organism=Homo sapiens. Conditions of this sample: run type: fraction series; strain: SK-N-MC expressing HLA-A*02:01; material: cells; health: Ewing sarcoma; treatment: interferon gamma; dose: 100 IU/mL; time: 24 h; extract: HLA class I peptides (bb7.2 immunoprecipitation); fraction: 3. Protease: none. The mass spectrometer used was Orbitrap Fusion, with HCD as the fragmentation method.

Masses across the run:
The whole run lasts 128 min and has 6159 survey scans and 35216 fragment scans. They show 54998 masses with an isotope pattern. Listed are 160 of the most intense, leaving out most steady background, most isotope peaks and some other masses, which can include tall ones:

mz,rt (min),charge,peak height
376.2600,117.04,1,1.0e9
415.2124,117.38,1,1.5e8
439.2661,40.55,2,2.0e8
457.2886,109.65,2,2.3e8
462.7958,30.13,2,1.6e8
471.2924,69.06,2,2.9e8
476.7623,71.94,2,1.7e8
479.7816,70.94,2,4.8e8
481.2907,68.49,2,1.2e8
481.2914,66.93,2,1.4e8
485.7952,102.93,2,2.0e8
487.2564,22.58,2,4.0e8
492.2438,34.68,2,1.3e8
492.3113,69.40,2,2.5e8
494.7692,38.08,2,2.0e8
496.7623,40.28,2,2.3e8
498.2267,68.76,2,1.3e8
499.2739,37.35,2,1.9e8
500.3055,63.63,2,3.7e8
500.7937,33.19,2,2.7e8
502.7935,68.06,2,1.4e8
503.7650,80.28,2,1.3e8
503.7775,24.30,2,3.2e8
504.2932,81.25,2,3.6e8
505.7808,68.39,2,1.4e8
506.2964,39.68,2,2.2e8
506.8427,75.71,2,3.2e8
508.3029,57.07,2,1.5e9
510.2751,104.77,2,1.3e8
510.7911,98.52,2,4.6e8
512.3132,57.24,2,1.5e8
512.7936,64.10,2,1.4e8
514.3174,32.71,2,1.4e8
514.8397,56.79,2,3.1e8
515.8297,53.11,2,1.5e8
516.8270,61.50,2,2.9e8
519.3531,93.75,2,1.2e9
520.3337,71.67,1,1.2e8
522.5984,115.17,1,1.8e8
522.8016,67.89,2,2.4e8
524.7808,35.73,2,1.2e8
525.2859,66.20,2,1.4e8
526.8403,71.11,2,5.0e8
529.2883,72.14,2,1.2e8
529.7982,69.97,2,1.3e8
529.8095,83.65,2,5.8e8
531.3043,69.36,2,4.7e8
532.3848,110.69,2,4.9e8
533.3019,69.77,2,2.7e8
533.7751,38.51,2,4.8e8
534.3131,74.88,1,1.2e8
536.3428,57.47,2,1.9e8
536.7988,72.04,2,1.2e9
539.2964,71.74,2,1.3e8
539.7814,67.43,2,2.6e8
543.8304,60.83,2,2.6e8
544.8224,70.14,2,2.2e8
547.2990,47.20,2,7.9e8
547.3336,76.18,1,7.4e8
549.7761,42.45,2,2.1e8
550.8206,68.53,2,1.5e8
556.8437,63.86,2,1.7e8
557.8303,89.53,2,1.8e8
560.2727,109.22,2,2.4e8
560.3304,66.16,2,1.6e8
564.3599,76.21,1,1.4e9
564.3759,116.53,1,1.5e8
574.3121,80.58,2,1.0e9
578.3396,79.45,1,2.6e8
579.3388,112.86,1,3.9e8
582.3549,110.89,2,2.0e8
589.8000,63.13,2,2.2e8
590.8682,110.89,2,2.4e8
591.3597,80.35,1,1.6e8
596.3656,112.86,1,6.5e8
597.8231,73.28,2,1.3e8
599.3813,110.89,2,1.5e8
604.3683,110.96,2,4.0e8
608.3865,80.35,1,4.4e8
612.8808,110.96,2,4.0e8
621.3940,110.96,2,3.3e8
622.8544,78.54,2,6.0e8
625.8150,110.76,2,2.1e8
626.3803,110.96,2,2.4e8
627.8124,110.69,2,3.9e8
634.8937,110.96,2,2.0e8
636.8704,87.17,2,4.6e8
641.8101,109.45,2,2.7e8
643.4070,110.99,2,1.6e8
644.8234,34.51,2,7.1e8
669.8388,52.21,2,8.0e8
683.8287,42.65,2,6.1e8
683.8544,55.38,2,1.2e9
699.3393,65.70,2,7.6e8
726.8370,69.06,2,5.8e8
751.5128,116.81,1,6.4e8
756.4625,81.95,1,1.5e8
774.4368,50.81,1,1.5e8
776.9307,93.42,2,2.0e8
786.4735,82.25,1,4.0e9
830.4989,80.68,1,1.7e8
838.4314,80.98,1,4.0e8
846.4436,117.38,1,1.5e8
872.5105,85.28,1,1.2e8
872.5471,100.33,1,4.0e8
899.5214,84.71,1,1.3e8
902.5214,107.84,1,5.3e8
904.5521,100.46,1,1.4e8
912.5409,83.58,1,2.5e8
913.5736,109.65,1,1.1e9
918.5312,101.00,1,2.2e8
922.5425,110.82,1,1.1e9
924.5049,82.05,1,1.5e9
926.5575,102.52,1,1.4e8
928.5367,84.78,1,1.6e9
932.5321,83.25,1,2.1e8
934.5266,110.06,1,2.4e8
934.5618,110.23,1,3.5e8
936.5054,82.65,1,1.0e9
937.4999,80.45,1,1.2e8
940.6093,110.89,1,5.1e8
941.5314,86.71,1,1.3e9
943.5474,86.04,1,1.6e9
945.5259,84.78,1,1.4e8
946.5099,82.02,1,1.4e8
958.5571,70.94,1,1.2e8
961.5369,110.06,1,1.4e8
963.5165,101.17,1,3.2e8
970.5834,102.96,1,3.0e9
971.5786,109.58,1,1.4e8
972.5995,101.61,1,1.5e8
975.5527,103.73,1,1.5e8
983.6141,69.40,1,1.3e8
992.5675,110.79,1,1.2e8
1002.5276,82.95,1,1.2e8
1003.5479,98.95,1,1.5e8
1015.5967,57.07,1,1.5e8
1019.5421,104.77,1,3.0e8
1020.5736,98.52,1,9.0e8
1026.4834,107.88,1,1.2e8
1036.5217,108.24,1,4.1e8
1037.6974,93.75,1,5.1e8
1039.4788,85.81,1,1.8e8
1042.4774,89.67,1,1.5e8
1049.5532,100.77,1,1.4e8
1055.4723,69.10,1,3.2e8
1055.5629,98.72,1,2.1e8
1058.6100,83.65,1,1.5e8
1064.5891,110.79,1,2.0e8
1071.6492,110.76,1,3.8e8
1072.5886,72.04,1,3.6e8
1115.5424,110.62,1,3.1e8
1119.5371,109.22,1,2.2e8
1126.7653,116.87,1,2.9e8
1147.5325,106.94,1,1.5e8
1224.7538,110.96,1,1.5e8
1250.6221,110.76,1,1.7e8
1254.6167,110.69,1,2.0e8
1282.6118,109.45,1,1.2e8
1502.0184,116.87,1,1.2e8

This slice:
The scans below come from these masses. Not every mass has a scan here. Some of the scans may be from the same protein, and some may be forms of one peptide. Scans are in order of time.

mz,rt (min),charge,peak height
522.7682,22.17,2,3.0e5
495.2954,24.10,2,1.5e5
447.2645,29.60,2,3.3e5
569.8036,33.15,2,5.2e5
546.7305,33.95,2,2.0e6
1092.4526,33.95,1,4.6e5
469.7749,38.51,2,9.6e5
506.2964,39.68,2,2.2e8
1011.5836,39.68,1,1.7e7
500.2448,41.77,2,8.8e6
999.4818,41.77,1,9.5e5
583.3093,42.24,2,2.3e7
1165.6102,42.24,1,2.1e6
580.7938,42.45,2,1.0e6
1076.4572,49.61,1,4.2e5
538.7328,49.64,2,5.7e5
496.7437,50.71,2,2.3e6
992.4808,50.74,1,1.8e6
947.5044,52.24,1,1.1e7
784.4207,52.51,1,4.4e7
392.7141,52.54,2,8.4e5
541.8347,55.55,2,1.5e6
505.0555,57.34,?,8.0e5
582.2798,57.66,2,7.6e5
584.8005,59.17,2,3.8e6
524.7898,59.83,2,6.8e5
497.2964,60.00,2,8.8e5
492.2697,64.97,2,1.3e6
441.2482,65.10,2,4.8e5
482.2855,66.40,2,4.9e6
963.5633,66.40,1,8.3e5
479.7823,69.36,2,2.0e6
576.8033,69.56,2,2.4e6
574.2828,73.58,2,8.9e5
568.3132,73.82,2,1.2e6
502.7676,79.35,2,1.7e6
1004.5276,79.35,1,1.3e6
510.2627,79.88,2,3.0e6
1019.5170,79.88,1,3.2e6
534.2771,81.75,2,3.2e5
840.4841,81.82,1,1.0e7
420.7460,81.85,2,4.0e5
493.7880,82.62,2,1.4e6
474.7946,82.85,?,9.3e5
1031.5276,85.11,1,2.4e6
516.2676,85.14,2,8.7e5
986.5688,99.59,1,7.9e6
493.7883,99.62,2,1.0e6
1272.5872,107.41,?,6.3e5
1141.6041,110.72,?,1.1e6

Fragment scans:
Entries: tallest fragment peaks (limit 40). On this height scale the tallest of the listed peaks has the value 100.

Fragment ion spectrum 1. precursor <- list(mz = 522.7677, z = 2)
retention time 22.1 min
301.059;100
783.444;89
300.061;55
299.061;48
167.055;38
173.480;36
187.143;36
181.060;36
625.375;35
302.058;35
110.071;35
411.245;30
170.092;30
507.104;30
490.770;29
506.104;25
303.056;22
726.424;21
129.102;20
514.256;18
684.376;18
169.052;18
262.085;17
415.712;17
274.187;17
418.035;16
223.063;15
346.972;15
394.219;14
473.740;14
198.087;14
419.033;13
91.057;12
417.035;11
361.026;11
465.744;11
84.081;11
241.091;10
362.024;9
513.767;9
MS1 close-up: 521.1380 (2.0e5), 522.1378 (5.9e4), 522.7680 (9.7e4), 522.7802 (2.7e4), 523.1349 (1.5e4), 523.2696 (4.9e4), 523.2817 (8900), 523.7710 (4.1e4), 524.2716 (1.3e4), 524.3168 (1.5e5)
Candidate sequences:
1) NM[+15.9949]GTTLHRV - 99%
From: Protein virilizer homolog (VIRMA, Q69YN4)
Matched peaks: y2 = 274.187; y3 = 411.245; y5 = 625.375; y6 = 726.424; y7 = 783.444; y8++ = 465.744; b2 = 262.085; y3-NH3 = 394.219; b2-CH4SO = 198.087; p-NH3++ = 514.256; immonium H = 110.071

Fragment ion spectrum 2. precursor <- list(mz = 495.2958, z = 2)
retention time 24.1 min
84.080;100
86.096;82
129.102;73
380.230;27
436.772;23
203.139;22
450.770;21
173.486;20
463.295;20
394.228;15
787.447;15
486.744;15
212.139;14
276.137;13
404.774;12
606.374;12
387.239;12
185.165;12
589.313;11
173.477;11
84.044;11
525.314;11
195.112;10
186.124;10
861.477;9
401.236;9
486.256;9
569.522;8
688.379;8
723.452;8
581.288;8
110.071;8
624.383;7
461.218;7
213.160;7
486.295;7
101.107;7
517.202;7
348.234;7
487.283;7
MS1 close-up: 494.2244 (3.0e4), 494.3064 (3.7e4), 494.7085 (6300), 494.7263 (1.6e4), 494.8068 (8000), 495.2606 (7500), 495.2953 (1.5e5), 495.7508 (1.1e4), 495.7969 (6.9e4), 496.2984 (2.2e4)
Candidate sequences:
1) KM[+15.9949]QGKVVLA - 99%
From: Dihydropyrimidinase-related protein 5 (DPYSL5, Q9BPU6)
Matched peaks: y2 = 203.139; y8 = 861.477; b2 = 276.137; b4 = 461.218; b5 = 589.313; b6 = 688.379; b7 = 787.447; b7++ = 394.228; b8++ = 450.770; b2-CH4SO = 212.139; b5-CH4SO = 525.314; b6-CH4SO = 624.383; b7-CH4SO = 723.452; a1 = 101.107; p-CH4SO++ = 463.295; immonium Q-NH3 = 84.044; immonium K-NH3 = 84.080; immonium L/I = 86.096

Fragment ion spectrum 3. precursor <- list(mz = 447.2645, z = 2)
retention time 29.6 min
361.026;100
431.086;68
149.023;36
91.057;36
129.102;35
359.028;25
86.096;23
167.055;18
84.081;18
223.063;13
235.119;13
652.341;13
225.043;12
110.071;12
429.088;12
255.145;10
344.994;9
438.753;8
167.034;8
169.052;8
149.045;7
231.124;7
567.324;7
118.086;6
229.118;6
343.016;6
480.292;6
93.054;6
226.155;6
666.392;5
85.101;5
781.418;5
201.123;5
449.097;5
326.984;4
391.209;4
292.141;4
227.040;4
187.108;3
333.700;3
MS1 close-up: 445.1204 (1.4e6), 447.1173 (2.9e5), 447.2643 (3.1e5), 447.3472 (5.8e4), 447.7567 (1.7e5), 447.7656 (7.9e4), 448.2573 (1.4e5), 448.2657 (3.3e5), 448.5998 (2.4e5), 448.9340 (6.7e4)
Candidate sequences:
1) KIPHGVSGV - 80%
2) KLLYNRS - 10%
The fragments do not clearly separate these candidates.
From: Dihydropyrimidinase-related protein 5 (DPYSL5, Q9BPU6), if the peptide is right
Matched peaks for the first candidate: y1 = 118.086; y7 = 652.341; p-NH3++ = 438.753; immonium K-NH3 = 84.081; immonium L/I = 86.096; immonium H = 110.071

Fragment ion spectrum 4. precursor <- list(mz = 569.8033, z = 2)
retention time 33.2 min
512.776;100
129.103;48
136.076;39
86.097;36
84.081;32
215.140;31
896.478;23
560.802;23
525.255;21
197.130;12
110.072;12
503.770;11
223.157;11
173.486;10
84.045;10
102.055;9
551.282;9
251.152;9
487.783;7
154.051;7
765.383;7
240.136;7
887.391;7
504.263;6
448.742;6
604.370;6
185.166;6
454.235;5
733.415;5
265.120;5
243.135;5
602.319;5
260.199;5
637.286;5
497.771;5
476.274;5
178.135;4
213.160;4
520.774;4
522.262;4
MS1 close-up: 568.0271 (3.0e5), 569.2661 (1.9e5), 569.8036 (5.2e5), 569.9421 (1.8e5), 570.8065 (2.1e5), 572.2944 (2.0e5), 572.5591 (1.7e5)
Candidate sequences:
1) ELYEKTDKL - 99%
From: Tetratricopeptide repeat protein 1 (TTC1, Q99614)
Matched peaks: y2 = 260.199; y4 = 476.274; y5 = 604.370; y6 = 733.415; y7 = 896.478; y7++ = 448.742; b2 = 243.135; b8++ = 504.263; a1 = 102.055; a2 = 215.140; p-H2O++ = 560.802; internal YEKT = 522.262; immonium E-H2O = 84.045; immonium K-NH3 = 84.081; immonium L/I = 86.097; immonium Y = 136.076

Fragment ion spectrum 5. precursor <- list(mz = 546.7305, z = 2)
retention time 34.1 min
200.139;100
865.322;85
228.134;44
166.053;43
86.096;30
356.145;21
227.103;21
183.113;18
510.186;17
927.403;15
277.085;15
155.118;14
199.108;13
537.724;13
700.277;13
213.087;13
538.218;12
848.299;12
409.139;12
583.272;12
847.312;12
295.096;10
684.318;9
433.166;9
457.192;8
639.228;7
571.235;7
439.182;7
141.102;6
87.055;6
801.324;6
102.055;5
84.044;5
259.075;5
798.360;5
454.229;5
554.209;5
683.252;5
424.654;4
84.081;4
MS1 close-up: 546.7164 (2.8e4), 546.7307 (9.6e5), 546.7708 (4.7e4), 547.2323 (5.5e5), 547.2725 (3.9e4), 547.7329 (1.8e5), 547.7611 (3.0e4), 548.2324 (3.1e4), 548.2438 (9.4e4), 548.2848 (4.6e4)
Candidate sequences:
1) NLPEETNEM[+15.9949] - 99%
From: U2 small nuclear ribonucleoprotein B'' (SNRPB2, P08579)
Matched peaks: y1 = 166.053; y2 = 295.096; y3 = 409.139; y4 = 510.186; y5 = 639.228; y7 = 865.322; b2 = 228.134; b4 = 454.229; b5 = 583.272; b6 = 684.318; b7 = 798.360; b8 = 927.403; y2-H2O = 277.085; y7-CH4SO = 801.324; y7-H2O = 847.312; y7-NH3 = 848.299; a1 = 87.055; a2 = 200.139; p-H2O++ = 537.724; p-NH3++ = 538.218; internal PE-CO = 199.108; internal PE = 227.103; internal PEE = 356.145; internal PEET = 457.192; internal PEETN = 571.235; internal PEETNE = 700.277; immonium E-H2O = 84.044; immonium L/I = 86.096; immonium E = 102.055

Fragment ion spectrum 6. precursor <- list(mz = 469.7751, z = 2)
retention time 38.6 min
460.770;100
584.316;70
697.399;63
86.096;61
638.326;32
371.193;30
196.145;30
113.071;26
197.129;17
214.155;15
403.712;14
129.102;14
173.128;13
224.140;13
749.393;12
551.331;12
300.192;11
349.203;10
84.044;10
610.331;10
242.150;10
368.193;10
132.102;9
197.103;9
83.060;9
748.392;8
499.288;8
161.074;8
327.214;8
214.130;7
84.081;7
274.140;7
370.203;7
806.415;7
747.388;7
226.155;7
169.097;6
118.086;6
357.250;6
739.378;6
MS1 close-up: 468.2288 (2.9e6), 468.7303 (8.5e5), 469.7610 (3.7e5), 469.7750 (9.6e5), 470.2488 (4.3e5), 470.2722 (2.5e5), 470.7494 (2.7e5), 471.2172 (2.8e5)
Candidate sequences:
1) QLIGRPPSA - 99%
From: Zinc finger homeobox protein 4 (ZFHX4, Q86UP3)
Matched peaks: y3 = 274.140; y4 = 371.193; y6 = 584.316; y7 = 697.399; y7++ = 349.203; b2 = 242.150; b2-H2O = 224.140; b5-NH3 = 551.331; a2 = 214.155; p-H2O++ = 460.770; internal GR = 214.130; internal IGR = 327.214; immonium Q-NH3 = 84.044; immonium L/I = 86.096

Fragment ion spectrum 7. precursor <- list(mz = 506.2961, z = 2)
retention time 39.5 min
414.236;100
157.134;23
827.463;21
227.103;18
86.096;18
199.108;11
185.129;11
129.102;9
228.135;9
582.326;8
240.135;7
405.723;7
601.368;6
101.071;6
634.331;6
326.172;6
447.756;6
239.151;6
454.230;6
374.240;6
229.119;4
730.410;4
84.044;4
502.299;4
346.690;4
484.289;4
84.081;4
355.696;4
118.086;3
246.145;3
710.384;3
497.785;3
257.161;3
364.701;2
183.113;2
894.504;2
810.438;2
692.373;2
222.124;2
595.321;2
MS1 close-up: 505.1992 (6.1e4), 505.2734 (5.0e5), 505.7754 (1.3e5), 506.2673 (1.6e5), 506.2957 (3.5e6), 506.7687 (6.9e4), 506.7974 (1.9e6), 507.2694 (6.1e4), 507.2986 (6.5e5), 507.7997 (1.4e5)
Candidate sequences:
1) LAPEVEVRV - 99%
From: GTP-binding protein 8 (GTPBP8, Q8N3Z3)
Matched peaks: y1 = 118.086; y4 = 502.299; y5 = 601.368; y6 = 730.410; y7 = 827.463; y7++ = 414.236; b2 = 185.129; b8 = 894.504; b8++ = 447.756; y2-NH3 = 257.161; y4-H2O = 484.289; y7-NH3 = 810.438; y7-NH3++ = 405.723; a2 = 157.134; p-NH3++ = 497.785; internal PE-CO = 199.108; internal PE = 227.103; internal EV = 229.119; internal PEV = 326.172; internal PEVEVR = 710.384; immonium E-H2O = 84.044; immonium L/I = 86.096

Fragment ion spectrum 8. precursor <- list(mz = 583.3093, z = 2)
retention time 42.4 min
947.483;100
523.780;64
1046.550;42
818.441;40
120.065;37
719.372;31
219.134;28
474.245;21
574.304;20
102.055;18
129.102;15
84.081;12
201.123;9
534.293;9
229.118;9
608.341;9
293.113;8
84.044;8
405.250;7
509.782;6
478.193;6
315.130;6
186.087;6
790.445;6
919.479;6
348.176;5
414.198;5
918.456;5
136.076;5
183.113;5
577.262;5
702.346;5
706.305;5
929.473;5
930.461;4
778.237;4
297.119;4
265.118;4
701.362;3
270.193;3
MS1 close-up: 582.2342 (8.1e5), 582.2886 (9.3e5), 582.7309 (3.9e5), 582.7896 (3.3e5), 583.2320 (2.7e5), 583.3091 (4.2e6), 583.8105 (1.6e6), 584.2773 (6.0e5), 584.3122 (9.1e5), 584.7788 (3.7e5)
Candidate sequences:
1) KIYEGQVEVT - 99%
From: Large ribosomal subunit protein uL18 (RPL5, P46777)
Matched peaks: y1 = 120.065; y2 = 219.134; y3 = 348.176; b3 = 405.250; b4 = 534.293; b6 = 719.372; b7 = 818.441; b8 = 947.483; b8++ = 474.245; b9 = 1046.550; b9++ = 523.780; y1-H2O = 102.055; y2-H2O = 201.123; b6-H2O = 701.362; b6-NH3 = 702.346; b8-H2O = 929.473; b8-NH3 = 930.461; a7 = 790.445; p-H2O++ = 574.304; internal GQ = 186.087; internal VE = 229.118; internal YE-CO = 265.118; internal YE = 293.113; internal EGQ-H2O = 297.119; internal EGQ = 315.130; internal EGQV = 414.198; internal YEGQ = 478.193; immonium E-H2O = 84.044; immonium K-NH3 = 84.081; immonium Y = 136.076

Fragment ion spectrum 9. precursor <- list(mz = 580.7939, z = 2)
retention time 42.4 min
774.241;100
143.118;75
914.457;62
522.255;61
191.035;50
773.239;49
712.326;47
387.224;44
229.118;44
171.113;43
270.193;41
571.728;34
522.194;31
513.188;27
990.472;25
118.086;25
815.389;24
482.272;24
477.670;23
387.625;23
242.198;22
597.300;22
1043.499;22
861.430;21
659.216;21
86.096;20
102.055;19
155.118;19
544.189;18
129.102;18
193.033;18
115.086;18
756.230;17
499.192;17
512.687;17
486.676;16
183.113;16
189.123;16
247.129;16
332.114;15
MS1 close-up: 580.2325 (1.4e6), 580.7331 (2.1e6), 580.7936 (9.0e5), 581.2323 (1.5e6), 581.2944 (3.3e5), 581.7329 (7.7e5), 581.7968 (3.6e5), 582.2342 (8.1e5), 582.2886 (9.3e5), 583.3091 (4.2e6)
Candidate sequences:
1) GLEDSKANVEV - 99%
From: Zinc finger homeobox protein 4 (ZFHX4, Q86UP3)
Matched peaks: y1 = 118.086; y2 = 247.129; y8 = 861.430; y9 = 990.472; b2 = 171.113; b8 = 815.389; b9 = 914.457; b10 = 1043.499; b10++ = 522.255; y2-H2O = 229.118; a2 = 143.118; immonium L/I = 86.096; immonium E = 102.055

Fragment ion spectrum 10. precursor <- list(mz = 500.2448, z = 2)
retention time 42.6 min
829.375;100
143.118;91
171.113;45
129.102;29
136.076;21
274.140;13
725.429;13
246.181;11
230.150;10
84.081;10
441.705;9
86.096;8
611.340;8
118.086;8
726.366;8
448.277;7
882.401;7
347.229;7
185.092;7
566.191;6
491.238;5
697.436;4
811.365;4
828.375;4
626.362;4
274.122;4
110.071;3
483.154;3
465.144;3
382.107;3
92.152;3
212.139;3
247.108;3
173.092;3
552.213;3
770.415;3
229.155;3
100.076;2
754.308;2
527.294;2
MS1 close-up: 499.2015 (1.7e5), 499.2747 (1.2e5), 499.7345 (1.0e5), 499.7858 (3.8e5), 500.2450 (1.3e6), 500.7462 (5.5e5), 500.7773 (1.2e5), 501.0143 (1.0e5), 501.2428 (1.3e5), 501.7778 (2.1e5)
Candidate sequences:
1) AVCDYTTKV - 99%
From: Zinc finger homeobox protein 4 (ZFHX4, Q86UP3)
Matched peaks: y1 = 118.086; y2 = 246.181; y3 = 347.229; y4 = 448.277; y5 = 611.340; y6 = 726.366; y7 = 829.375; b2 = 171.113; b3 = 274.122; b5 = 552.213; b7 = 754.308; b8 = 882.401; b8++ = 441.705; y1-H2O = 100.076; y2-NH3 = 229.155; y7-H2O = 811.365; a2 = 143.118; p-H2O++ = 491.238; internal TK-H2O = 212.139; internal TK = 230.150; internal CDY = 382.107; internal CDYT = 483.154; immonium K-NH3 = 84.081; immonium Y = 136.076

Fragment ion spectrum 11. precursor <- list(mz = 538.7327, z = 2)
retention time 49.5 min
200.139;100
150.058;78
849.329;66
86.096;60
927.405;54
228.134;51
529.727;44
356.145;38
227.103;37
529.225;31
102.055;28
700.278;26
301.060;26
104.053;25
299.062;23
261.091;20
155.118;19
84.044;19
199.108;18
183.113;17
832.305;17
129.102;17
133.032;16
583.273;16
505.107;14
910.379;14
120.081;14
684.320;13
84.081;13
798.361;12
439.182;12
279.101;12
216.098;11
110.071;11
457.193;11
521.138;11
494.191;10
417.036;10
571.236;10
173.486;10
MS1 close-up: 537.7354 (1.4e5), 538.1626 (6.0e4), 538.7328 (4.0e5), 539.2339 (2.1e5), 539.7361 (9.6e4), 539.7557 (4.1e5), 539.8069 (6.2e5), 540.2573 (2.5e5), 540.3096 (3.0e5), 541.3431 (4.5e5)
Compared with scan 5, this peptide measures about 16.00 Da lighter. Shared peaks include scan 5's b2, b5, b6, b7 and b8. Shifted by that mass: that scan's y1 to 150.058, y2 to 279.101, y4 to 494.191, y7 to 849.329.
Candidate sequences:
1) NLPEETNEM - 99%
From: U2 small nuclear ribonucleoprotein B'' (SNRPB2, P08579)
Matched peaks: y1 = 150.058; y2 = 279.101; y4 = 494.191; y7 = 849.329; b2 = 228.134; b5 = 583.273; b6 = 684.320; b7 = 798.361; b8 = 927.405; y2-H2O = 261.091; y7-NH3 = 832.305; b8-NH3 = 910.379; a2 = 200.139; p-H2O++ = 529.727; internal PE-CO = 199.108; internal TN = 216.098; internal PE = 227.103; internal PEE = 356.145; internal PEET = 457.193; internal PEETN = 571.236; internal PEETNE = 700.278; immonium E-H2O = 84.044; immonium L/I = 86.096; immonium E = 102.055; immonium M = 104.053

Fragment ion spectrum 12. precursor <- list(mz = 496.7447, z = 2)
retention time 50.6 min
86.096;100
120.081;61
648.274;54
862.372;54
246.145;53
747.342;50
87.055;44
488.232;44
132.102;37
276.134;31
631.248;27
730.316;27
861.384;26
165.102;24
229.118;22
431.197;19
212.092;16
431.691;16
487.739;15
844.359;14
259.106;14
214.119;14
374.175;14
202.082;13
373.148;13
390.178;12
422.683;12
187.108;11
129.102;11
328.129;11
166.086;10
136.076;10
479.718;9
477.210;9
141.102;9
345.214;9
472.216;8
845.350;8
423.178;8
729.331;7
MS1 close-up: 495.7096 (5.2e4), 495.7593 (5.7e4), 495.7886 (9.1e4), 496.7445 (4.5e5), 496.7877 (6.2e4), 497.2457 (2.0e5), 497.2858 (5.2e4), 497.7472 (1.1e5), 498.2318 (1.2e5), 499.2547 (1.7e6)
Candidate sequences:
1) FQNSGNVNL - 98%
From: Eukaryotic translation initiation factor 2-alpha kinase 1 (EIF2AK1, Q9BQI3)
Matched peaks: y1 = 132.102; y2 = 246.145; y3 = 345.214; b2 = 276.134; b3 = 390.178; b4 = 477.210; b6 = 648.274; b7 = 747.342; b8 = 861.384; y2-NH3 = 229.118; b2-NH3 = 259.106; b3-NH3 = 373.148; b6-NH3 = 631.248; b7-H2O = 729.331; b7-NH3 = 730.316; b8-NH3 = 844.359; p-H2O++ = 487.739; p-NH3++ = 488.232; internal NS = 202.082; internal NV = 214.119; immonium L/I = 86.096; immonium N = 87.055; immonium F = 120.081

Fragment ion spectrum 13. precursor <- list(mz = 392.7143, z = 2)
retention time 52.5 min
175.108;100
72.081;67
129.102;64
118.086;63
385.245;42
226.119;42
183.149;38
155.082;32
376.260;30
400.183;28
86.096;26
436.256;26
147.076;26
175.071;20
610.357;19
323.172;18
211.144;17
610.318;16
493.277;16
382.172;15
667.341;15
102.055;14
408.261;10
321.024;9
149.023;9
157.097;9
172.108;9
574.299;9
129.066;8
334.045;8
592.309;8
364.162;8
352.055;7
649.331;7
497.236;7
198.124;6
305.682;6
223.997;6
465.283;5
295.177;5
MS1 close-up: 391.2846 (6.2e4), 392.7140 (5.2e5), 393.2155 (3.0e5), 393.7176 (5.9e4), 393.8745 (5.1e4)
Candidate sequences:
1) SSPGAPIGV - 99%
From: TRPM8 channel-associated factor 1 (TCAF1, Q9Y4C2)
Matched peaks: y1 = 118.086; y2 = 175.108; y4 = 385.245; y7 = 610.357; b2 = 175.071; b5 = 400.183; b6 = 497.236; b7 = 610.318; b8 = 667.341; y2-H2O = 157.097; b5-H2O = 382.172; b7-H2O = 592.309; b8-H2O = 649.331; a2 = 147.076; internal GA = 129.066; internal PG = 155.082; internal PI-CO = 183.149; internal PI = 211.144; internal PGA = 226.119; internal PGAP = 323.172; internal PGAPI = 436.256; internal PGAPIG = 493.277; immonium V = 72.081; immonium L/I = 86.096

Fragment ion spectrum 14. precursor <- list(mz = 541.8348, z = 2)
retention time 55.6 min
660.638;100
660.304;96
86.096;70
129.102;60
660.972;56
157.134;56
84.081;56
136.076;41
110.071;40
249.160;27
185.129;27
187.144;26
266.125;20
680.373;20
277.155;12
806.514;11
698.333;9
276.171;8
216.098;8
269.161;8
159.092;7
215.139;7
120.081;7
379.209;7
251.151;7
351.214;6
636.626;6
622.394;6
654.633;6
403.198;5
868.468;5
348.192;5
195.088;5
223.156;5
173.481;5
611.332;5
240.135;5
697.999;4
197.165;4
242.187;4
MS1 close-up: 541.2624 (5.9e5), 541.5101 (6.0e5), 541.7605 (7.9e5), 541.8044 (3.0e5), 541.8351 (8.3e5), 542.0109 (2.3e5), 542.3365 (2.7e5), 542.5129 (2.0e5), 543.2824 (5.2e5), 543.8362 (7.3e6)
Candidate sequences:
1) YLAIFKKTV - 90%
From: Sorting nexin-6 (SNX6, Q9UNH7) (or a close relative)
Matched peaks: y5 = 622.394; y7 = 806.514; b2 = 277.155; b3 = 348.192; a2 = 249.160; immonium K-NH3 = 84.081; immonium L/I = 86.096; immonium F = 120.081; immonium Y = 136.076

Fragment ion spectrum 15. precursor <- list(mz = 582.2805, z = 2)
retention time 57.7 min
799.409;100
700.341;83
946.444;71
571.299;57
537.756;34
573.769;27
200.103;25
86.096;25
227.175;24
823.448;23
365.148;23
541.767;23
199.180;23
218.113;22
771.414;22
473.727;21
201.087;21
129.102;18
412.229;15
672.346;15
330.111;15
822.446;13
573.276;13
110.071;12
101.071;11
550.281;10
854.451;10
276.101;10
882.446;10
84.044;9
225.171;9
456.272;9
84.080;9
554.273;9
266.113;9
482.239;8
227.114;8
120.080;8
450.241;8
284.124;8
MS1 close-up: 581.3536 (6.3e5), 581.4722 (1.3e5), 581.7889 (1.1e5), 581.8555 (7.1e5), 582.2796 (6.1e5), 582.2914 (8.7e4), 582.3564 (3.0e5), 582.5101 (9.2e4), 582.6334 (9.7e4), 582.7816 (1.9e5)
Candidate sequences:
1) RLWDEVM[+15.9949]QA - 99%
From: TRPM8 channel-associated factor 1 (TCAF1, Q9Y4C2)
Matched peaks: y2 = 218.113; y3 = 365.148; b3 = 456.272; b4 = 571.299; b5 = 700.341; b6 = 799.409; b7 = 946.444; b7++ = 473.727; b8++ = 537.756; y2-H2O = 200.103; y2-NH3 = 201.087; b4-NH3 = 554.273; b7-CH4SO = 882.446; a5 = 672.346; a6 = 771.414; p-CH4SO++ = 550.281; p-H2O++ = 573.276; p-NH3++ = 573.769; internal M[+15.9949]Q = 276.101; immonium E-H2O = 84.044; immonium L/I = 86.096; immonium Q = 101.071

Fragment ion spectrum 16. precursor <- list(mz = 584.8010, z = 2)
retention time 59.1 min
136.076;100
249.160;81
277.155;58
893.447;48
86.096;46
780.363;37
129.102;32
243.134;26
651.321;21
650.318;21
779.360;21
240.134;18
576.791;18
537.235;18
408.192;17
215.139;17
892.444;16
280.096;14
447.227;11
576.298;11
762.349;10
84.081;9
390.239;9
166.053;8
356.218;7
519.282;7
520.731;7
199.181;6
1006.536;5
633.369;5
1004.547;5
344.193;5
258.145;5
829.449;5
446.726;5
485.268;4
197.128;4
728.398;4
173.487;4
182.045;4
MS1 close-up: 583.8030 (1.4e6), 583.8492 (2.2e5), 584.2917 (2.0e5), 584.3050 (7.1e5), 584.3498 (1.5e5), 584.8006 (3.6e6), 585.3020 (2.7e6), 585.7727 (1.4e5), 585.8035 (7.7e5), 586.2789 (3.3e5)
Candidate sequences:
1) YLIELEKNM[+15.9949] - 99%
From: Tetratricopeptide repeat protein 1 (TTC1, Q99614)
Matched peaks: y1 = 166.053; y2 = 280.096; y3 = 408.192; y4 = 537.235; y5 = 650.318; y6 = 779.360; y7 = 892.444; y7++ = 446.726; b2 = 277.155; b3 = 390.239; b4 = 519.282; y3-CH4SO = 344.193; a2 = 249.160; internal IE-CO = 215.139; internal EK-H2O = 240.134; internal IE = 243.134; internal EK = 258.145; internal LIE = 356.218; immonium K-NH3 = 84.081; immonium L/I = 86.096; immonium Y = 136.076

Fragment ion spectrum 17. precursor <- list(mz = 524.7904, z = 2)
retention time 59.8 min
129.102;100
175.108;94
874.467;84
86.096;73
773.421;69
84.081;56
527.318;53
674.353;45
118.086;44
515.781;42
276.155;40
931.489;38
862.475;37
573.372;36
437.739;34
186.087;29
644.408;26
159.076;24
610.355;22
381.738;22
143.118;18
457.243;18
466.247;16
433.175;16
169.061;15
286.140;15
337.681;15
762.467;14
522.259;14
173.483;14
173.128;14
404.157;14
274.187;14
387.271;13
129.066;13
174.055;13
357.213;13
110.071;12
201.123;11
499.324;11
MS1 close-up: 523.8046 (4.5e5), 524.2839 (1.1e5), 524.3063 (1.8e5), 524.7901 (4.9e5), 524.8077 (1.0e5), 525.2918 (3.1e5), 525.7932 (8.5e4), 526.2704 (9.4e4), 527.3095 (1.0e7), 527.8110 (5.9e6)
Candidate sequences:
1) KLDGLM[+15.9949]VTGV - 99%
From: Disco-interacting protein 2 homolog A (DIP2A, Q14689)
Matched peaks: y1 = 118.086; y2 = 175.108; y3 = 276.155; y5 = 522.259; b3 = 357.213; b5 = 527.318; b6 = 674.353; b6++ = 337.681; b7 = 773.421; b8 = 874.467; b8++ = 437.739; b9 = 931.489; b9++ = 466.247; b6-CH4SO = 610.355; b9-H2O++ = 457.243; a5 = 499.324; p-H2O++ = 515.781; internal TG = 159.076; internal VT-CO = 173.128; internal VT = 201.123; internal LDG = 286.140; internal DGLM[+15.9949] = 433.175; immonium K-NH3 = 84.081; immonium L/I = 86.096

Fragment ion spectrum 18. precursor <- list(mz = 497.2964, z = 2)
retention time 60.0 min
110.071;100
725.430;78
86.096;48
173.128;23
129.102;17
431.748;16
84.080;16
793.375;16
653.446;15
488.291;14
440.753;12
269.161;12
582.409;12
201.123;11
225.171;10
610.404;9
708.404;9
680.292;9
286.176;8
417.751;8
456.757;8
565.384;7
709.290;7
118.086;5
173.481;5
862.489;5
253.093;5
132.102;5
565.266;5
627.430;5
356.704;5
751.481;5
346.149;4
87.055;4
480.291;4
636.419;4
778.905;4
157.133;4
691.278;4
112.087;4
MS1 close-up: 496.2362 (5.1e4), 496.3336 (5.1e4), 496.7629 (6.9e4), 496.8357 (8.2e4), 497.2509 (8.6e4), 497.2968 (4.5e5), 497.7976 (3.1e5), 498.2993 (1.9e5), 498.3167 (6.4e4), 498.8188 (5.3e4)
Candidate sequences:
1) RLLGGLDHI - 85%
2) QLVRIDHI - 5%
The fragments do not clearly separate these candidates.
From: Wings apart-like protein homolog (WAPL, Q7Z5K2)
Matched peaks for the first candidate: y1 = 132.102; y2 = 269.161; b6 = 610.404; b7 = 725.430; b8 = 862.489; b8++ = 431.748; b5-NH3 = 480.291; b7-NH3 = 708.404; a6 = 582.409; p-H2O++ = 488.291; internal DH = 253.093; immonium L/I = 86.096; immonium H = 110.071; immonium R-NH3 = 112.087

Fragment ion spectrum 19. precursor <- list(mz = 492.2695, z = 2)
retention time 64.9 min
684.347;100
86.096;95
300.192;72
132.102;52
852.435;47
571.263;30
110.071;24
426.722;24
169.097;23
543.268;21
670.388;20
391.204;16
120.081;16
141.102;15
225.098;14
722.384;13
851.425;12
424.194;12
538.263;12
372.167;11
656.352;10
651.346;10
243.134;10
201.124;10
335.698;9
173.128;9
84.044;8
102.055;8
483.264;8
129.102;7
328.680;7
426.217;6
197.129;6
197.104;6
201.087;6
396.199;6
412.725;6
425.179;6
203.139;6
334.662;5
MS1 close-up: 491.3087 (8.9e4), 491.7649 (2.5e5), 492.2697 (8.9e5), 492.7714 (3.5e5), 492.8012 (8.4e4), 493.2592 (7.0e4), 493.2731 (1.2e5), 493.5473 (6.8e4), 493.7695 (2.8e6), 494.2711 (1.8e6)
Candidate sequences:
1) AQSHFIPAL - 99%
From: Krev interaction trapped protein 1 (KRIT1, O00522)
Matched peaks: y1 = 132.102; y2 = 203.139; y3 = 300.192; b4 = 424.194; b5 = 571.263; b6 = 684.347; b7++ = 391.204; b8 = 852.435; b8++ = 426.722; a4 = 396.199; a5 = 543.268; a6 = 656.352; p-H2O++ = 483.264; internal PA-CO = 141.102; internal PA = 169.097; internal SH-CO = 197.104; internal SH = 225.098; internal SHF = 372.167; immonium Q-NH3 = 84.044; immonium L/I = 86.096; immonium H = 110.071; immonium F = 120.081

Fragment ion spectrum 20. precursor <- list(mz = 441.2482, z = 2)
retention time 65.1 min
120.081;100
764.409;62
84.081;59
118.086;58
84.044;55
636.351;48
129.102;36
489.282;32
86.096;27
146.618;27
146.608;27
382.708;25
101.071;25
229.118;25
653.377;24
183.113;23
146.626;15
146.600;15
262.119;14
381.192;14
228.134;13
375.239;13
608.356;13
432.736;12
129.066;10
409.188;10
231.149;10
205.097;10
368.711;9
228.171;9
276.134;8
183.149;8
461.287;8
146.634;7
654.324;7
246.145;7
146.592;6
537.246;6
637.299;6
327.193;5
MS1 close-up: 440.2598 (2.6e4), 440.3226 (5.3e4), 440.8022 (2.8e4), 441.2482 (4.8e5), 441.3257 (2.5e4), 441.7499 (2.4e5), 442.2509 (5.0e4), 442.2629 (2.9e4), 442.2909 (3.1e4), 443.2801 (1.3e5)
Candidate sequences:
1) KVFGGFQV - 99%
From: Transcription factor HES-1 (HES1, Q14469)
Matched peaks: y1 = 118.086; y2 = 246.145; y6 = 654.324; b2 = 228.171; b3 = 375.239; b5 = 489.282; b6 = 636.351; b7 = 764.409; b7++ = 382.708; y2-H2O = 228.134; y2-NH3 = 229.118; y6-NH3 = 637.299; a5 = 461.287; a6 = 608.356; p-NH3++ = 432.736; internal FG = 205.097; internal FGG = 262.119; internal FQ = 276.134; internal FGGF = 409.188; immonium Q-NH3 = 84.044; immonium K-NH3 = 84.081; immonium Q = 101.071; immonium F = 120.081

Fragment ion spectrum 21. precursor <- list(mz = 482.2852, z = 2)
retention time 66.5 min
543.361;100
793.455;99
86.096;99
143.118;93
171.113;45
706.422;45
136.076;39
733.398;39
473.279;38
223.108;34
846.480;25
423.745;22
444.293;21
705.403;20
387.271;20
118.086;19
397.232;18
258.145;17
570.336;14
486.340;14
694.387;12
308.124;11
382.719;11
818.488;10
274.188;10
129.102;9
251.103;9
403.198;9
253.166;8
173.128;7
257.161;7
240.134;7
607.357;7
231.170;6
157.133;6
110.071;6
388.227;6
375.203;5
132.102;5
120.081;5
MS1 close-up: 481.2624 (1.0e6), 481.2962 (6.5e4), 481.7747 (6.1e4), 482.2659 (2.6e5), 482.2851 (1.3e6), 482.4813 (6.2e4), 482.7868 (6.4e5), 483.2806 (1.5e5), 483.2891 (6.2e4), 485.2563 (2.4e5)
Candidate sequences:
1) GLSYGVIRV - 99%
From: Disco-interacting protein 2 homolog A (DIP2A, Q14689) (or a close relative)
Matched peaks: y1 = 118.086; y2 = 274.188; y3 = 387.271; y4 = 486.340; y5 = 543.361; y6 = 706.422; y7 = 793.455; y7++ = 397.232; b2 = 171.113; b3 = 258.145; b8 = 846.480; b8++ = 423.745; y2-NH3 = 257.161; y7-H2O++ = 388.227; b3-H2O = 240.134; b4-H2O = 403.198; a2 = 143.118; a8 = 818.488; p-H2O++ = 473.279; internal SY-CO = 223.108; internal SY = 251.103; internal SYG = 308.124; immonium L/I = 86.096; immonium Y = 136.076

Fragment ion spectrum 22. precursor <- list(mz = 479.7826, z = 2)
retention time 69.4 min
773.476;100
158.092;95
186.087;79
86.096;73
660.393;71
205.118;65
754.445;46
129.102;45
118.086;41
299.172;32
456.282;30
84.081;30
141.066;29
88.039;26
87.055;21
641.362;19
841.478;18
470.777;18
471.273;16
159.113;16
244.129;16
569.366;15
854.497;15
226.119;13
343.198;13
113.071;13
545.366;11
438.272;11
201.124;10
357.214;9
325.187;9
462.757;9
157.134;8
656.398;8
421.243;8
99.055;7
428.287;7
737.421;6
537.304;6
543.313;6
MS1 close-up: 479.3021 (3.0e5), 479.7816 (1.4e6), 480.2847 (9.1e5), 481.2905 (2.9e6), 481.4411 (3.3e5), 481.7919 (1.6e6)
Candidate sequences:
1) NALDKVLSV - 99%
From: Dolichyl pyrophosphate Glc1Man9GlcNAc2 alpha-1,3-glucosyltransferase (ALG8, Q9BVK2)
Matched peaks: y1 = 118.086; y2 = 205.118; y5 = 545.366; y6 = 660.393; y7 = 773.476; b2 = 186.087; b3 = 299.172; b6 = 641.362; b7 = 754.445; b8 = 841.478; b8++ = 421.243; b7-NH3 = 737.421; a1 = 87.055; a2 = 158.092; p-H2O++ = 470.777; p-NH3++ = 471.273; internal LS = 201.124; internal DK = 244.129; internal DKV = 343.198; internal LDK = 357.214; internal KVLS = 428.287; internal LDKV = 456.282; immonium K-NH3 = 84.081; immonium L/I = 86.096; immonium D = 88.039

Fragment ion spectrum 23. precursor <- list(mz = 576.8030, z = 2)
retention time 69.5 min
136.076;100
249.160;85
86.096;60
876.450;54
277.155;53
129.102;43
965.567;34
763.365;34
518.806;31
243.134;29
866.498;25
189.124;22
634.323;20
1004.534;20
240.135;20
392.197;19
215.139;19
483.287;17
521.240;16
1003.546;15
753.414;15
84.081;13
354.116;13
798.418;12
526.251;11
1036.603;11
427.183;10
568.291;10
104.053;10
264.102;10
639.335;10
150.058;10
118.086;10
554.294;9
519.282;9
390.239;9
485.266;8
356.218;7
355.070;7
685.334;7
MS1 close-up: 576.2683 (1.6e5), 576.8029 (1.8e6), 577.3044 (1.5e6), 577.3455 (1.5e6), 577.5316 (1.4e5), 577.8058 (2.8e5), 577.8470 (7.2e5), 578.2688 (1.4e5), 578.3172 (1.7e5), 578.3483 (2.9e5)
Compared with scan 16, this peptide measures about 16.00 Da lighter. The peaks in common include that scan's b2, b3 and b4. Shifted by that mass: scan 16's y1 to 150.058, y2 to 264.102, y3 to 392.197, y4 to 521.240, y5 to 634.323.
Candidate sequences:
1) YLIELEKNM - 99%
From: Tetratricopeptide repeat protein 1 (TTC1, Q99614)
Matched peaks: y1 = 150.058; y2 = 264.102; y3 = 392.197; y4 = 521.240; y5 = 634.323; y6 = 763.365; y7 = 876.450; b2 = 277.155; b3 = 390.239; b4 = 519.282; b8 = 1003.546; a2 = 249.160; p-NH3++ = 568.291; internal IE-CO = 215.139; internal IE = 243.134; internal LIE = 356.218; immonium K-NH3 = 84.081; immonium L/I = 86.096; immonium M = 104.053; immonium Y = 136.076
Likely also present: KVPAEEVLVAV, 2+, precursor 577.35. Ions: y1 = 118.086; y2 = 189.124; b7 = 753.414; b8 = 866.498; b9 = 965.567; b10 = 1036.603

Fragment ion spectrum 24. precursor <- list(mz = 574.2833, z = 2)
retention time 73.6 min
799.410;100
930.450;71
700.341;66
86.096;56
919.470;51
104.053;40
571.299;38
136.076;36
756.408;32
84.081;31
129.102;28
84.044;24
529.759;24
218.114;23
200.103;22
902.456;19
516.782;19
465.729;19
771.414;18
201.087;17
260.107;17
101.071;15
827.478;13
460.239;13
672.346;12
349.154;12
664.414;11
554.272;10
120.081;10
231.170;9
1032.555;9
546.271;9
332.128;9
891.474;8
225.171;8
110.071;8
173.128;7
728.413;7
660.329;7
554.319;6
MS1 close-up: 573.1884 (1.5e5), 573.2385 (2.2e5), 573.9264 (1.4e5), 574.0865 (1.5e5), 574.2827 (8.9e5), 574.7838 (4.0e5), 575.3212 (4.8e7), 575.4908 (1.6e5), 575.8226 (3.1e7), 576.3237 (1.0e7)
Compared with scan 15, this peptide measures about 15.99 Da lighter. Shared peaks include that scan's b4, b5, b6 and y2. Moved by the same mass, divided by the ion's charge: that scan's b7 to 930.450, b7++ to 465.729, b8++ to 529.759, y3 to 349.154.
Candidate sequences:
1) RLWDEVMQA - 99%
From: TRPM8 channel-associated factor 1 (TCAF1, Q9Y4C2)
Matched peaks: y2 = 218.114; y3 = 349.154; b4 = 571.299; b5 = 700.341; b6 = 799.410; b7 = 930.450; b7++ = 465.729; b8++ = 529.759; y2-H2O = 200.103; y2-NH3 = 201.087; y3-NH3 = 332.128; b4-NH3 = 554.272; a5 = 672.346; a6 = 771.414; a7 = 902.456; internal MQ = 260.107; immonium E-H2O = 84.044; immonium L/I = 86.096; immonium Q = 101.071; immonium M = 104.053

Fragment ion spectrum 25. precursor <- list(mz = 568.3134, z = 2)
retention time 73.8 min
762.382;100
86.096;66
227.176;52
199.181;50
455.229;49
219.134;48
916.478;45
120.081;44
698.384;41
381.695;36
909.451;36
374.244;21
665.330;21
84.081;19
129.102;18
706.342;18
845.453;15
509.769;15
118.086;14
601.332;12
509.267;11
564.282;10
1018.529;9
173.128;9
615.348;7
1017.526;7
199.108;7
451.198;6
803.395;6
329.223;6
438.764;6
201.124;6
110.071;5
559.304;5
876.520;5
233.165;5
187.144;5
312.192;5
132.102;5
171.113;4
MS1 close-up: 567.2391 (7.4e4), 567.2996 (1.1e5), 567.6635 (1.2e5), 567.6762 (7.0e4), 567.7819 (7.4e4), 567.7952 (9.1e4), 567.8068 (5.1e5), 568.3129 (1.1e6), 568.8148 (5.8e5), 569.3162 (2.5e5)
Candidate sequences:
1) LLFPTIERM[+15.9949] - 99%
From: Lipid droplet-associated hydrolase (LDAH, Q9H6V9)
Matched peaks: y3 = 451.198; y4 = 564.282; y5 = 665.330; y6 = 762.382; y6++ = 381.695; y7 = 909.451; y7++ = 455.229; b2 = 227.176; b3 = 374.244; y5-CH4SO = 601.332; y6-CH4SO = 698.384; y7-CH4SO = 845.453; a2 = 199.181; p-H2O++ = 559.304; internal PT-CO = 171.113; internal PT = 199.108; internal PTI = 312.192; immonium L/I = 86.096; immonium F = 120.081
Likely also present: KLFDSDPITV, 2+, precursor 567.81. Ions: y1 = 118.086; y2 = 219.134; b6 = 706.342; b7 = 803.395; b8 = 916.478; b9 = 1017.526

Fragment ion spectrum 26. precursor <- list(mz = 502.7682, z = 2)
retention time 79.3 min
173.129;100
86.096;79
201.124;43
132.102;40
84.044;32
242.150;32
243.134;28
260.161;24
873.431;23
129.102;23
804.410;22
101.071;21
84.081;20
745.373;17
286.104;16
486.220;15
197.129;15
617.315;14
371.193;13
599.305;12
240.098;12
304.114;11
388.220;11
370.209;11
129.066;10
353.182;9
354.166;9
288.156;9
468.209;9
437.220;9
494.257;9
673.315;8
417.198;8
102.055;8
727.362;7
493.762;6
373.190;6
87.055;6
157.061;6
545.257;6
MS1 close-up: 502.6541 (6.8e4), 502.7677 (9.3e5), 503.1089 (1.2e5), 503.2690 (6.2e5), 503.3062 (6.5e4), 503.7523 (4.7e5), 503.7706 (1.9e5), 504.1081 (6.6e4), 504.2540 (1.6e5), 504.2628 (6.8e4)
Candidate sequences:
1) SLSSELQQL - 99%
From: COMM domain-containing protein 4 (COMMD4, Q9H0A8)
Matched peaks: y1 = 132.102; y2 = 260.161; y3 = 388.220; y7 = 804.410; b2 = 201.124; b3 = 288.156; b6 = 617.315; b7 = 745.373; b8 = 873.431; y2-H2O = 242.150; y2-NH3 = 243.134; y3-H2O = 370.209; y3-NH3 = 371.193; b5-H2O = 486.220; b6-H2O = 599.305; b7-H2O = 727.362; a2 = 173.129; p-H2O++ = 493.762; p-NH3++ = 494.257; internal SSE-H2O = 286.104; internal SSE = 304.114; internal LSSE = 417.198; immonium E-H2O = 84.044; immonium L/I = 86.096; immonium Q = 101.071; immonium E = 102.055

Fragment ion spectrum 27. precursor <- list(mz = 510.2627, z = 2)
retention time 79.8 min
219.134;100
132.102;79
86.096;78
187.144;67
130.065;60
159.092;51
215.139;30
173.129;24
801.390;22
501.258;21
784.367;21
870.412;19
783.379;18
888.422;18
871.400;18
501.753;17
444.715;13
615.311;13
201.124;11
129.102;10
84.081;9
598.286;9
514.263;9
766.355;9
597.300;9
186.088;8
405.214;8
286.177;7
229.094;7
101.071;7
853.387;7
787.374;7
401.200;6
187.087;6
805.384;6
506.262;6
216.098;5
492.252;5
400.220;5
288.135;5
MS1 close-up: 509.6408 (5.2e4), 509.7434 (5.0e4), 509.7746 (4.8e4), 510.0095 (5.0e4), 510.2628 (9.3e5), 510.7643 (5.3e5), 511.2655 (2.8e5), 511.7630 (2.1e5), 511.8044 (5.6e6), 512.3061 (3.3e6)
Candidate sequences:
1) TLANNTWSL - 99%
From: Protein virilizer homolog (VIRMA, Q69YN4)
Matched peaks: y1 = 132.102; y2 = 219.134; y3 = 405.214; y4 = 506.262; y7 = 805.384; b2 = 215.139; b3 = 286.177; b4 = 400.220; b5 = 514.263; b6 = 615.311; b7 = 801.390; b8 = 888.422; y2-H2O = 201.124; y7-H2O = 787.374; b6-H2O = 597.300; b6-NH3 = 598.286; b7-H2O = 783.379; b7-NH3 = 784.367; b8-H2O = 870.412; b8-NH3 = 871.400; a2 = 187.144; p-H2O++ = 501.258; p-NH3++ = 501.753; internal AN = 186.088; internal NT = 216.098; internal NN = 229.094; internal TW = 288.135; immonium L/I = 86.096; immonium W = 159.092

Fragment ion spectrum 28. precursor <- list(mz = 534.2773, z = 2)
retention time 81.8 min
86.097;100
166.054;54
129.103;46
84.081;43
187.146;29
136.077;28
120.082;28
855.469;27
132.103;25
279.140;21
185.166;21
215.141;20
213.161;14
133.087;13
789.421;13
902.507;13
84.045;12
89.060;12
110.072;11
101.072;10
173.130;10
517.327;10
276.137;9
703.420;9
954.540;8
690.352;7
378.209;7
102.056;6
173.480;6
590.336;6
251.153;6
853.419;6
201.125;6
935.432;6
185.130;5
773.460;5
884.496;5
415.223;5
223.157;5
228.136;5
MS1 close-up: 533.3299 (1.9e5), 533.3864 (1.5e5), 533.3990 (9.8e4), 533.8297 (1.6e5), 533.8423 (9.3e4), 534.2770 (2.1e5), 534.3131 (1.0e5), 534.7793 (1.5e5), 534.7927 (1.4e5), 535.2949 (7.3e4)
Candidate sequences:
1) TLAEFQVIM[+15.9949] - 99%
From: TRPM8 channel-associated factor 1 (TCAF1, Q9Y4C2)
Matched peaks: y1 = 166.054; y2 = 279.140; y3 = 378.209; y7 = 853.419; b2 = 215.141; b4 = 415.223; b6 = 690.352; b7 = 789.421; b8 = 902.507; b8-H2O = 884.496; a2 = 187.146; internal LA = 185.130; internal VI-CO = 185.166; internal VI = 213.161; internal QV = 228.136; internal FQ = 276.137; immonium E-H2O = 84.045; immonium L/I = 86.097; immonium Q = 101.072; immonium E = 102.056; immonium F = 120.082

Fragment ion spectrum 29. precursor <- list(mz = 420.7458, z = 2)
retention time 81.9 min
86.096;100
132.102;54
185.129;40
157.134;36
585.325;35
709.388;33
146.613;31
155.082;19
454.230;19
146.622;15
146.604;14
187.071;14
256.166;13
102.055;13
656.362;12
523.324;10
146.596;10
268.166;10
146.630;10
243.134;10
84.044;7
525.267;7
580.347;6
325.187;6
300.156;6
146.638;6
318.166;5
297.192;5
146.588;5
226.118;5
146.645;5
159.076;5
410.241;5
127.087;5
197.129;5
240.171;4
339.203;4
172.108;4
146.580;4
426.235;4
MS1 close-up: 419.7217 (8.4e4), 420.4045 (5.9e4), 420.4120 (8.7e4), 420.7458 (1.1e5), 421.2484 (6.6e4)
Candidate sequences:
1) ALAPGLGEL - 99%
From: Zinc finger homeobox protein 4 (ZFHX4, Q86UP3)
Matched peaks: y1 = 132.102; y3 = 318.166; y6 = 585.325; y7 = 656.362; b2 = 185.129; b3 = 256.166; b5 = 410.241; b6 = 523.324; b7 = 580.347; b8 = 709.388; y2-H2O = 243.134; y3-H2O = 300.156; a2 = 157.134; internal PG-CO = 127.087; internal PG = 155.082; internal GE-CO = 159.076; internal GE = 187.071; internal APG = 226.118; internal PGL = 268.166; internal PGLG = 325.187; internal LAPG = 339.203; internal PGLGE = 454.230; immonium E-H2O = 84.044; immonium L/I = 86.096; immonium E = 102.055

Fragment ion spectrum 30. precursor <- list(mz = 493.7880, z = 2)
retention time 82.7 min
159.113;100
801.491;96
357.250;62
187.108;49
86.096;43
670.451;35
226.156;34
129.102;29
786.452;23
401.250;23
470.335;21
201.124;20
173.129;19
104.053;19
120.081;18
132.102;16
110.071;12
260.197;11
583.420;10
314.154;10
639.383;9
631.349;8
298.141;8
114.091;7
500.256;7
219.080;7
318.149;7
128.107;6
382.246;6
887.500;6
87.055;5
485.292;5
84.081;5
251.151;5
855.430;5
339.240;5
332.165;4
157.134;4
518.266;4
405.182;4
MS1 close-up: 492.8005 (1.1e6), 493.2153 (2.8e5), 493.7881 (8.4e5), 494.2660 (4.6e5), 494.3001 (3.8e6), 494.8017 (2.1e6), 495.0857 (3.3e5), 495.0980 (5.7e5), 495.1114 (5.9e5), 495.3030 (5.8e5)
Candidate sequences:
1) VTFSGIHLL - 99%
From: GTP-binding protein 8 (GTPBP8, Q8N3Z3)
Matched peaks: y1 = 132.102; y3 = 382.246; y6 = 639.383; y7 = 786.452; y8 = 887.500; b2 = 201.124; y1-H2O = 114.091; a2 = 173.129; immonium L/I = 86.096; immonium H = 110.071; immonium F = 120.081
Likely also present: SVMSILPKI, 2+, precursor 494.30. Ions: b2 = 187.108; y2 = 260.197; b3 = 318.149; y3 = 357.250; b4 = 405.182; y4 = 470.335; b5 = 518.266; y5 = 583.420; b6 = 631.349; y6 = 670.451; y7 = 801.491

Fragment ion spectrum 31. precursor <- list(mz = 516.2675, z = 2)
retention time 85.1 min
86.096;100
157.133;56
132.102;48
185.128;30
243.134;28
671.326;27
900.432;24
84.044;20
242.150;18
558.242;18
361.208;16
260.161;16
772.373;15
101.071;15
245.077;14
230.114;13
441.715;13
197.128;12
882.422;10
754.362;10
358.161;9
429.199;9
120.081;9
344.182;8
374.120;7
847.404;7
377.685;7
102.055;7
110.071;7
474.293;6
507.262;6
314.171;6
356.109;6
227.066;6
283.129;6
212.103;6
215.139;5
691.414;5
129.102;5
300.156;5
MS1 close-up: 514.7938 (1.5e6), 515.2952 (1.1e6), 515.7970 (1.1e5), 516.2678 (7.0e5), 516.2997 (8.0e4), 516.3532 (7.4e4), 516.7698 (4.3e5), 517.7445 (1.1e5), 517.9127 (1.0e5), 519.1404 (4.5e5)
Candidate sequences:
1) ALEDELTQL - 99%
From: COP9 signalosome complex subunit 1 (GPS1, Q13098)
Matched peaks: y1 = 132.102; y2 = 260.161; y3 = 361.208; y4 = 474.293; y7 = 847.404; b2 = 185.128; b3 = 314.171; b4 = 429.199; b5 = 558.242; b6 = 671.326; b7 = 772.373; b8 = 900.432; y2-H2O = 242.150; y2-NH3 = 243.134; y3-NH3 = 344.182; b7-H2O = 754.362; b8-H2O = 882.422; a2 = 157.133; p-H2O++ = 507.262; internal LT-H2O = 197.128; internal TQ-H2O = 212.103; internal LT = 215.139; internal ED-H2O = 227.066; internal TQ = 230.114; internal ED = 245.077; internal EDE-H2O = 356.109; internal LED = 358.161; internal EDE = 374.120; immonium E-H2O = 84.044; immonium L/I = 86.096; immonium Q = 101.071; immonium E = 102.055

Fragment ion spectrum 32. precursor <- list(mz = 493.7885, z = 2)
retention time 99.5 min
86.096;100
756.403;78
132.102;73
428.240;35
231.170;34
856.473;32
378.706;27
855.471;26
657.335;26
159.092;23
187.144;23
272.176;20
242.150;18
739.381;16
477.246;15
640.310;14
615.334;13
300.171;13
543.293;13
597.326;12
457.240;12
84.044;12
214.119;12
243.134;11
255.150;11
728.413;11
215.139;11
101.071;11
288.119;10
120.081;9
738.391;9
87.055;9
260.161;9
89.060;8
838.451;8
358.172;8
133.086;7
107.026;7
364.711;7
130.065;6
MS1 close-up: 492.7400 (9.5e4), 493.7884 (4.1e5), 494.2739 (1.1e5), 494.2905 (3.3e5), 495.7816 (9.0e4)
Candidate sequences:
1) WLSGVNVVL - 99%
From: Protein C1orf43 (C1orf43, Q9BWL3)
Matched peaks: y1 = 132.102; y2 = 231.170; b2 = 300.171; b5 = 543.293; b6 = 657.335; b7 = 756.403; b8 = 855.471; b6-NH3 = 640.310; b7-H2O = 738.391; b7-NH3 = 739.381; b8-NH3 = 838.451; a2 = 272.176; a7 = 728.413; internal VN = 214.119; internal SGVN = 358.172; immonium L/I = 86.096; immonium N = 87.055; immonium W = 159.092

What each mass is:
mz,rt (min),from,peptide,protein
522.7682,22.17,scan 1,NM[+15.9949]GTTLHRV,VIRMA
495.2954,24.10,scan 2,KM[+15.9949]QGKVVLA,DPYSL5
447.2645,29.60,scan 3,KIPHGVSGV (uncertain),"DPYSL5, if the peptide is right"
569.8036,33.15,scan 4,ELYEKTDKL,TTC1
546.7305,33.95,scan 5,NLPEETNEM[+15.9949],SNRPB2
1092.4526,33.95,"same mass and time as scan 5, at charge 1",NLPEETNEM[+15.9949],SNRPB2
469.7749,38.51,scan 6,QLIGRPPSA,ZFHX4
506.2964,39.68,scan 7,LAPEVEVRV,GTPBP8
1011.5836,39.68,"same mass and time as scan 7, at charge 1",LAPEVEVRV,GTPBP8
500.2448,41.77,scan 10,AVCDYTTKV,ZFHX4
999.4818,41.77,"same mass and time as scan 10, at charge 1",AVCDYTTKV,ZFHX4
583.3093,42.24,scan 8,KIYEGQVEVT,RPL5
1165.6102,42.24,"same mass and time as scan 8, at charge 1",KIYEGQVEVT,RPL5
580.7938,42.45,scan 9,GLEDSKANVEV,ZFHX4
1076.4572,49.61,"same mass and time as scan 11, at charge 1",NLPEETNEM,SNRPB2
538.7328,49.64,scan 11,NLPEETNEM,SNRPB2
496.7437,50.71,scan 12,FQNSGNVNL,EIF2AK1
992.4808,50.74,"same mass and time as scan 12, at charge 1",FQNSGNVNL,EIF2AK1
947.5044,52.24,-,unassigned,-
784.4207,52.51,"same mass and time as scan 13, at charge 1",SSPGAPIGV,TCAF1
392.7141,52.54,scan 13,SSPGAPIGV,TCAF1
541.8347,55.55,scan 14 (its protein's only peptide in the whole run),YLAIFKKTV,SNX6 (or a close relative) (rests on one peptide)
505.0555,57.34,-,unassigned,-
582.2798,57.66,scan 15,RLWDEVM[+15.9949]QA,TCAF1
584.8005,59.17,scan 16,YLIELEKNM[+15.9949],TTC1
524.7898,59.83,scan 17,KLDGLM[+15.9949]VTGV,DIP2A
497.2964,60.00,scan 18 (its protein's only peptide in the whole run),RLLGGLDHI,WAPL (rests on one peptide)
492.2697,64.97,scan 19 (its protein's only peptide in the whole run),AQSHFIPAL,KRIT1 (rests on one peptide)
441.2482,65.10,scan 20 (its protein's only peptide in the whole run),KVFGGFQV,HES1 (rests on one peptide)
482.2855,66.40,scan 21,GLSYGVIRV,DIP2A (or a close relative)
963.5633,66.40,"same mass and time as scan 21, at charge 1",GLSYGVIRV,DIP2A (or a close relative)
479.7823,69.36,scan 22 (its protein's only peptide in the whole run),NALDKVLSV,ALG8 (rests on one peptide)
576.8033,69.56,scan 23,YLIELEKNM,TTC1
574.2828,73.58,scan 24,RLWDEVMQA,TCAF1
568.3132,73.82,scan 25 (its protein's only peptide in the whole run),LLFPTIERM[+15.9949],LDAH (rests on one peptide)
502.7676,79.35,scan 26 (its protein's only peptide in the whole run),SLSSELQQL,COMMD4 (rests on one peptide)
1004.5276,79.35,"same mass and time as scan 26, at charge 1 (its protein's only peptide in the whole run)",SLSSELQQL,COMMD4 (rests on one peptide)
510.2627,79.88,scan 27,TLANNTWSL,VIRMA
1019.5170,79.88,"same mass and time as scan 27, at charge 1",TLANNTWSL,VIRMA
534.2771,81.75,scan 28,TLAEFQVIM[+15.9949],TCAF1
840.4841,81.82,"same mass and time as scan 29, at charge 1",ALAPGLGEL,ZFHX4
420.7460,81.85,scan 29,ALAPGLGEL,ZFHX4
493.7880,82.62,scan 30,VTFSGIHLL,GTPBP8
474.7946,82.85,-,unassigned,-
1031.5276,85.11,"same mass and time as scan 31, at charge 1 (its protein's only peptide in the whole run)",ALEDELTQL,GPS1 (rests on one peptide)
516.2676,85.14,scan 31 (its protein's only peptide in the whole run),ALEDELTQL,GPS1 (rests on one peptide)
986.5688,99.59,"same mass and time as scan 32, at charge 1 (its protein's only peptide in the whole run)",WLSGVNVVL,C1orf43 (rests on one peptide)
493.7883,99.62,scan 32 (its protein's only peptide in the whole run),WLSGVNVVL,C1orf43 (rests on one peptide)
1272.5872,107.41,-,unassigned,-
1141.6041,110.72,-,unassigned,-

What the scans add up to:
- Scans 1 and 27: 2 peptides of Protein virilizer homolog (VIRMA, Q69YN4). These scans cover residues 992-1000 and 1085-1093 of its 1812 residues.
- Scans 4, 16 and 23: 2 peptides of Tetratricopeptide repeat protein 1 (TTC1, Q99614). These scans cover residues 96-104 and 197-205 of its 292 residues.
- Scans 6, 9, 10 and 29: 4 peptides of Zinc finger homeobox protein 4 (ZFHX4, Q86UP3). These scans cover residues 858-866, 1024-1032, 1288-1298 and 2412-2420 of its 3567 residues.
- Scans 7 and 30: 2 peptides of GTP-binding protein 8 (GTPBP8, Q8N3Z3). These scans cover residues 133-141 and 264-272 of its 284 residues.
- Scans 13, 15, 24 and 28: 3 peptides of TRPM8 channel-associated factor 1 (TCAF1, Q9Y4C2). These scans cover residues 86-94, 417-425 and 689-697 of its 921 residues.
- Scans 17 and 21: 2 peptides of Disco-interacting protein 2 homolog A (DIP2A, Q14689). These scans cover residues 697-705 and 807-816 of its 1571 residues. 1 of the peptides could also come from a close relative.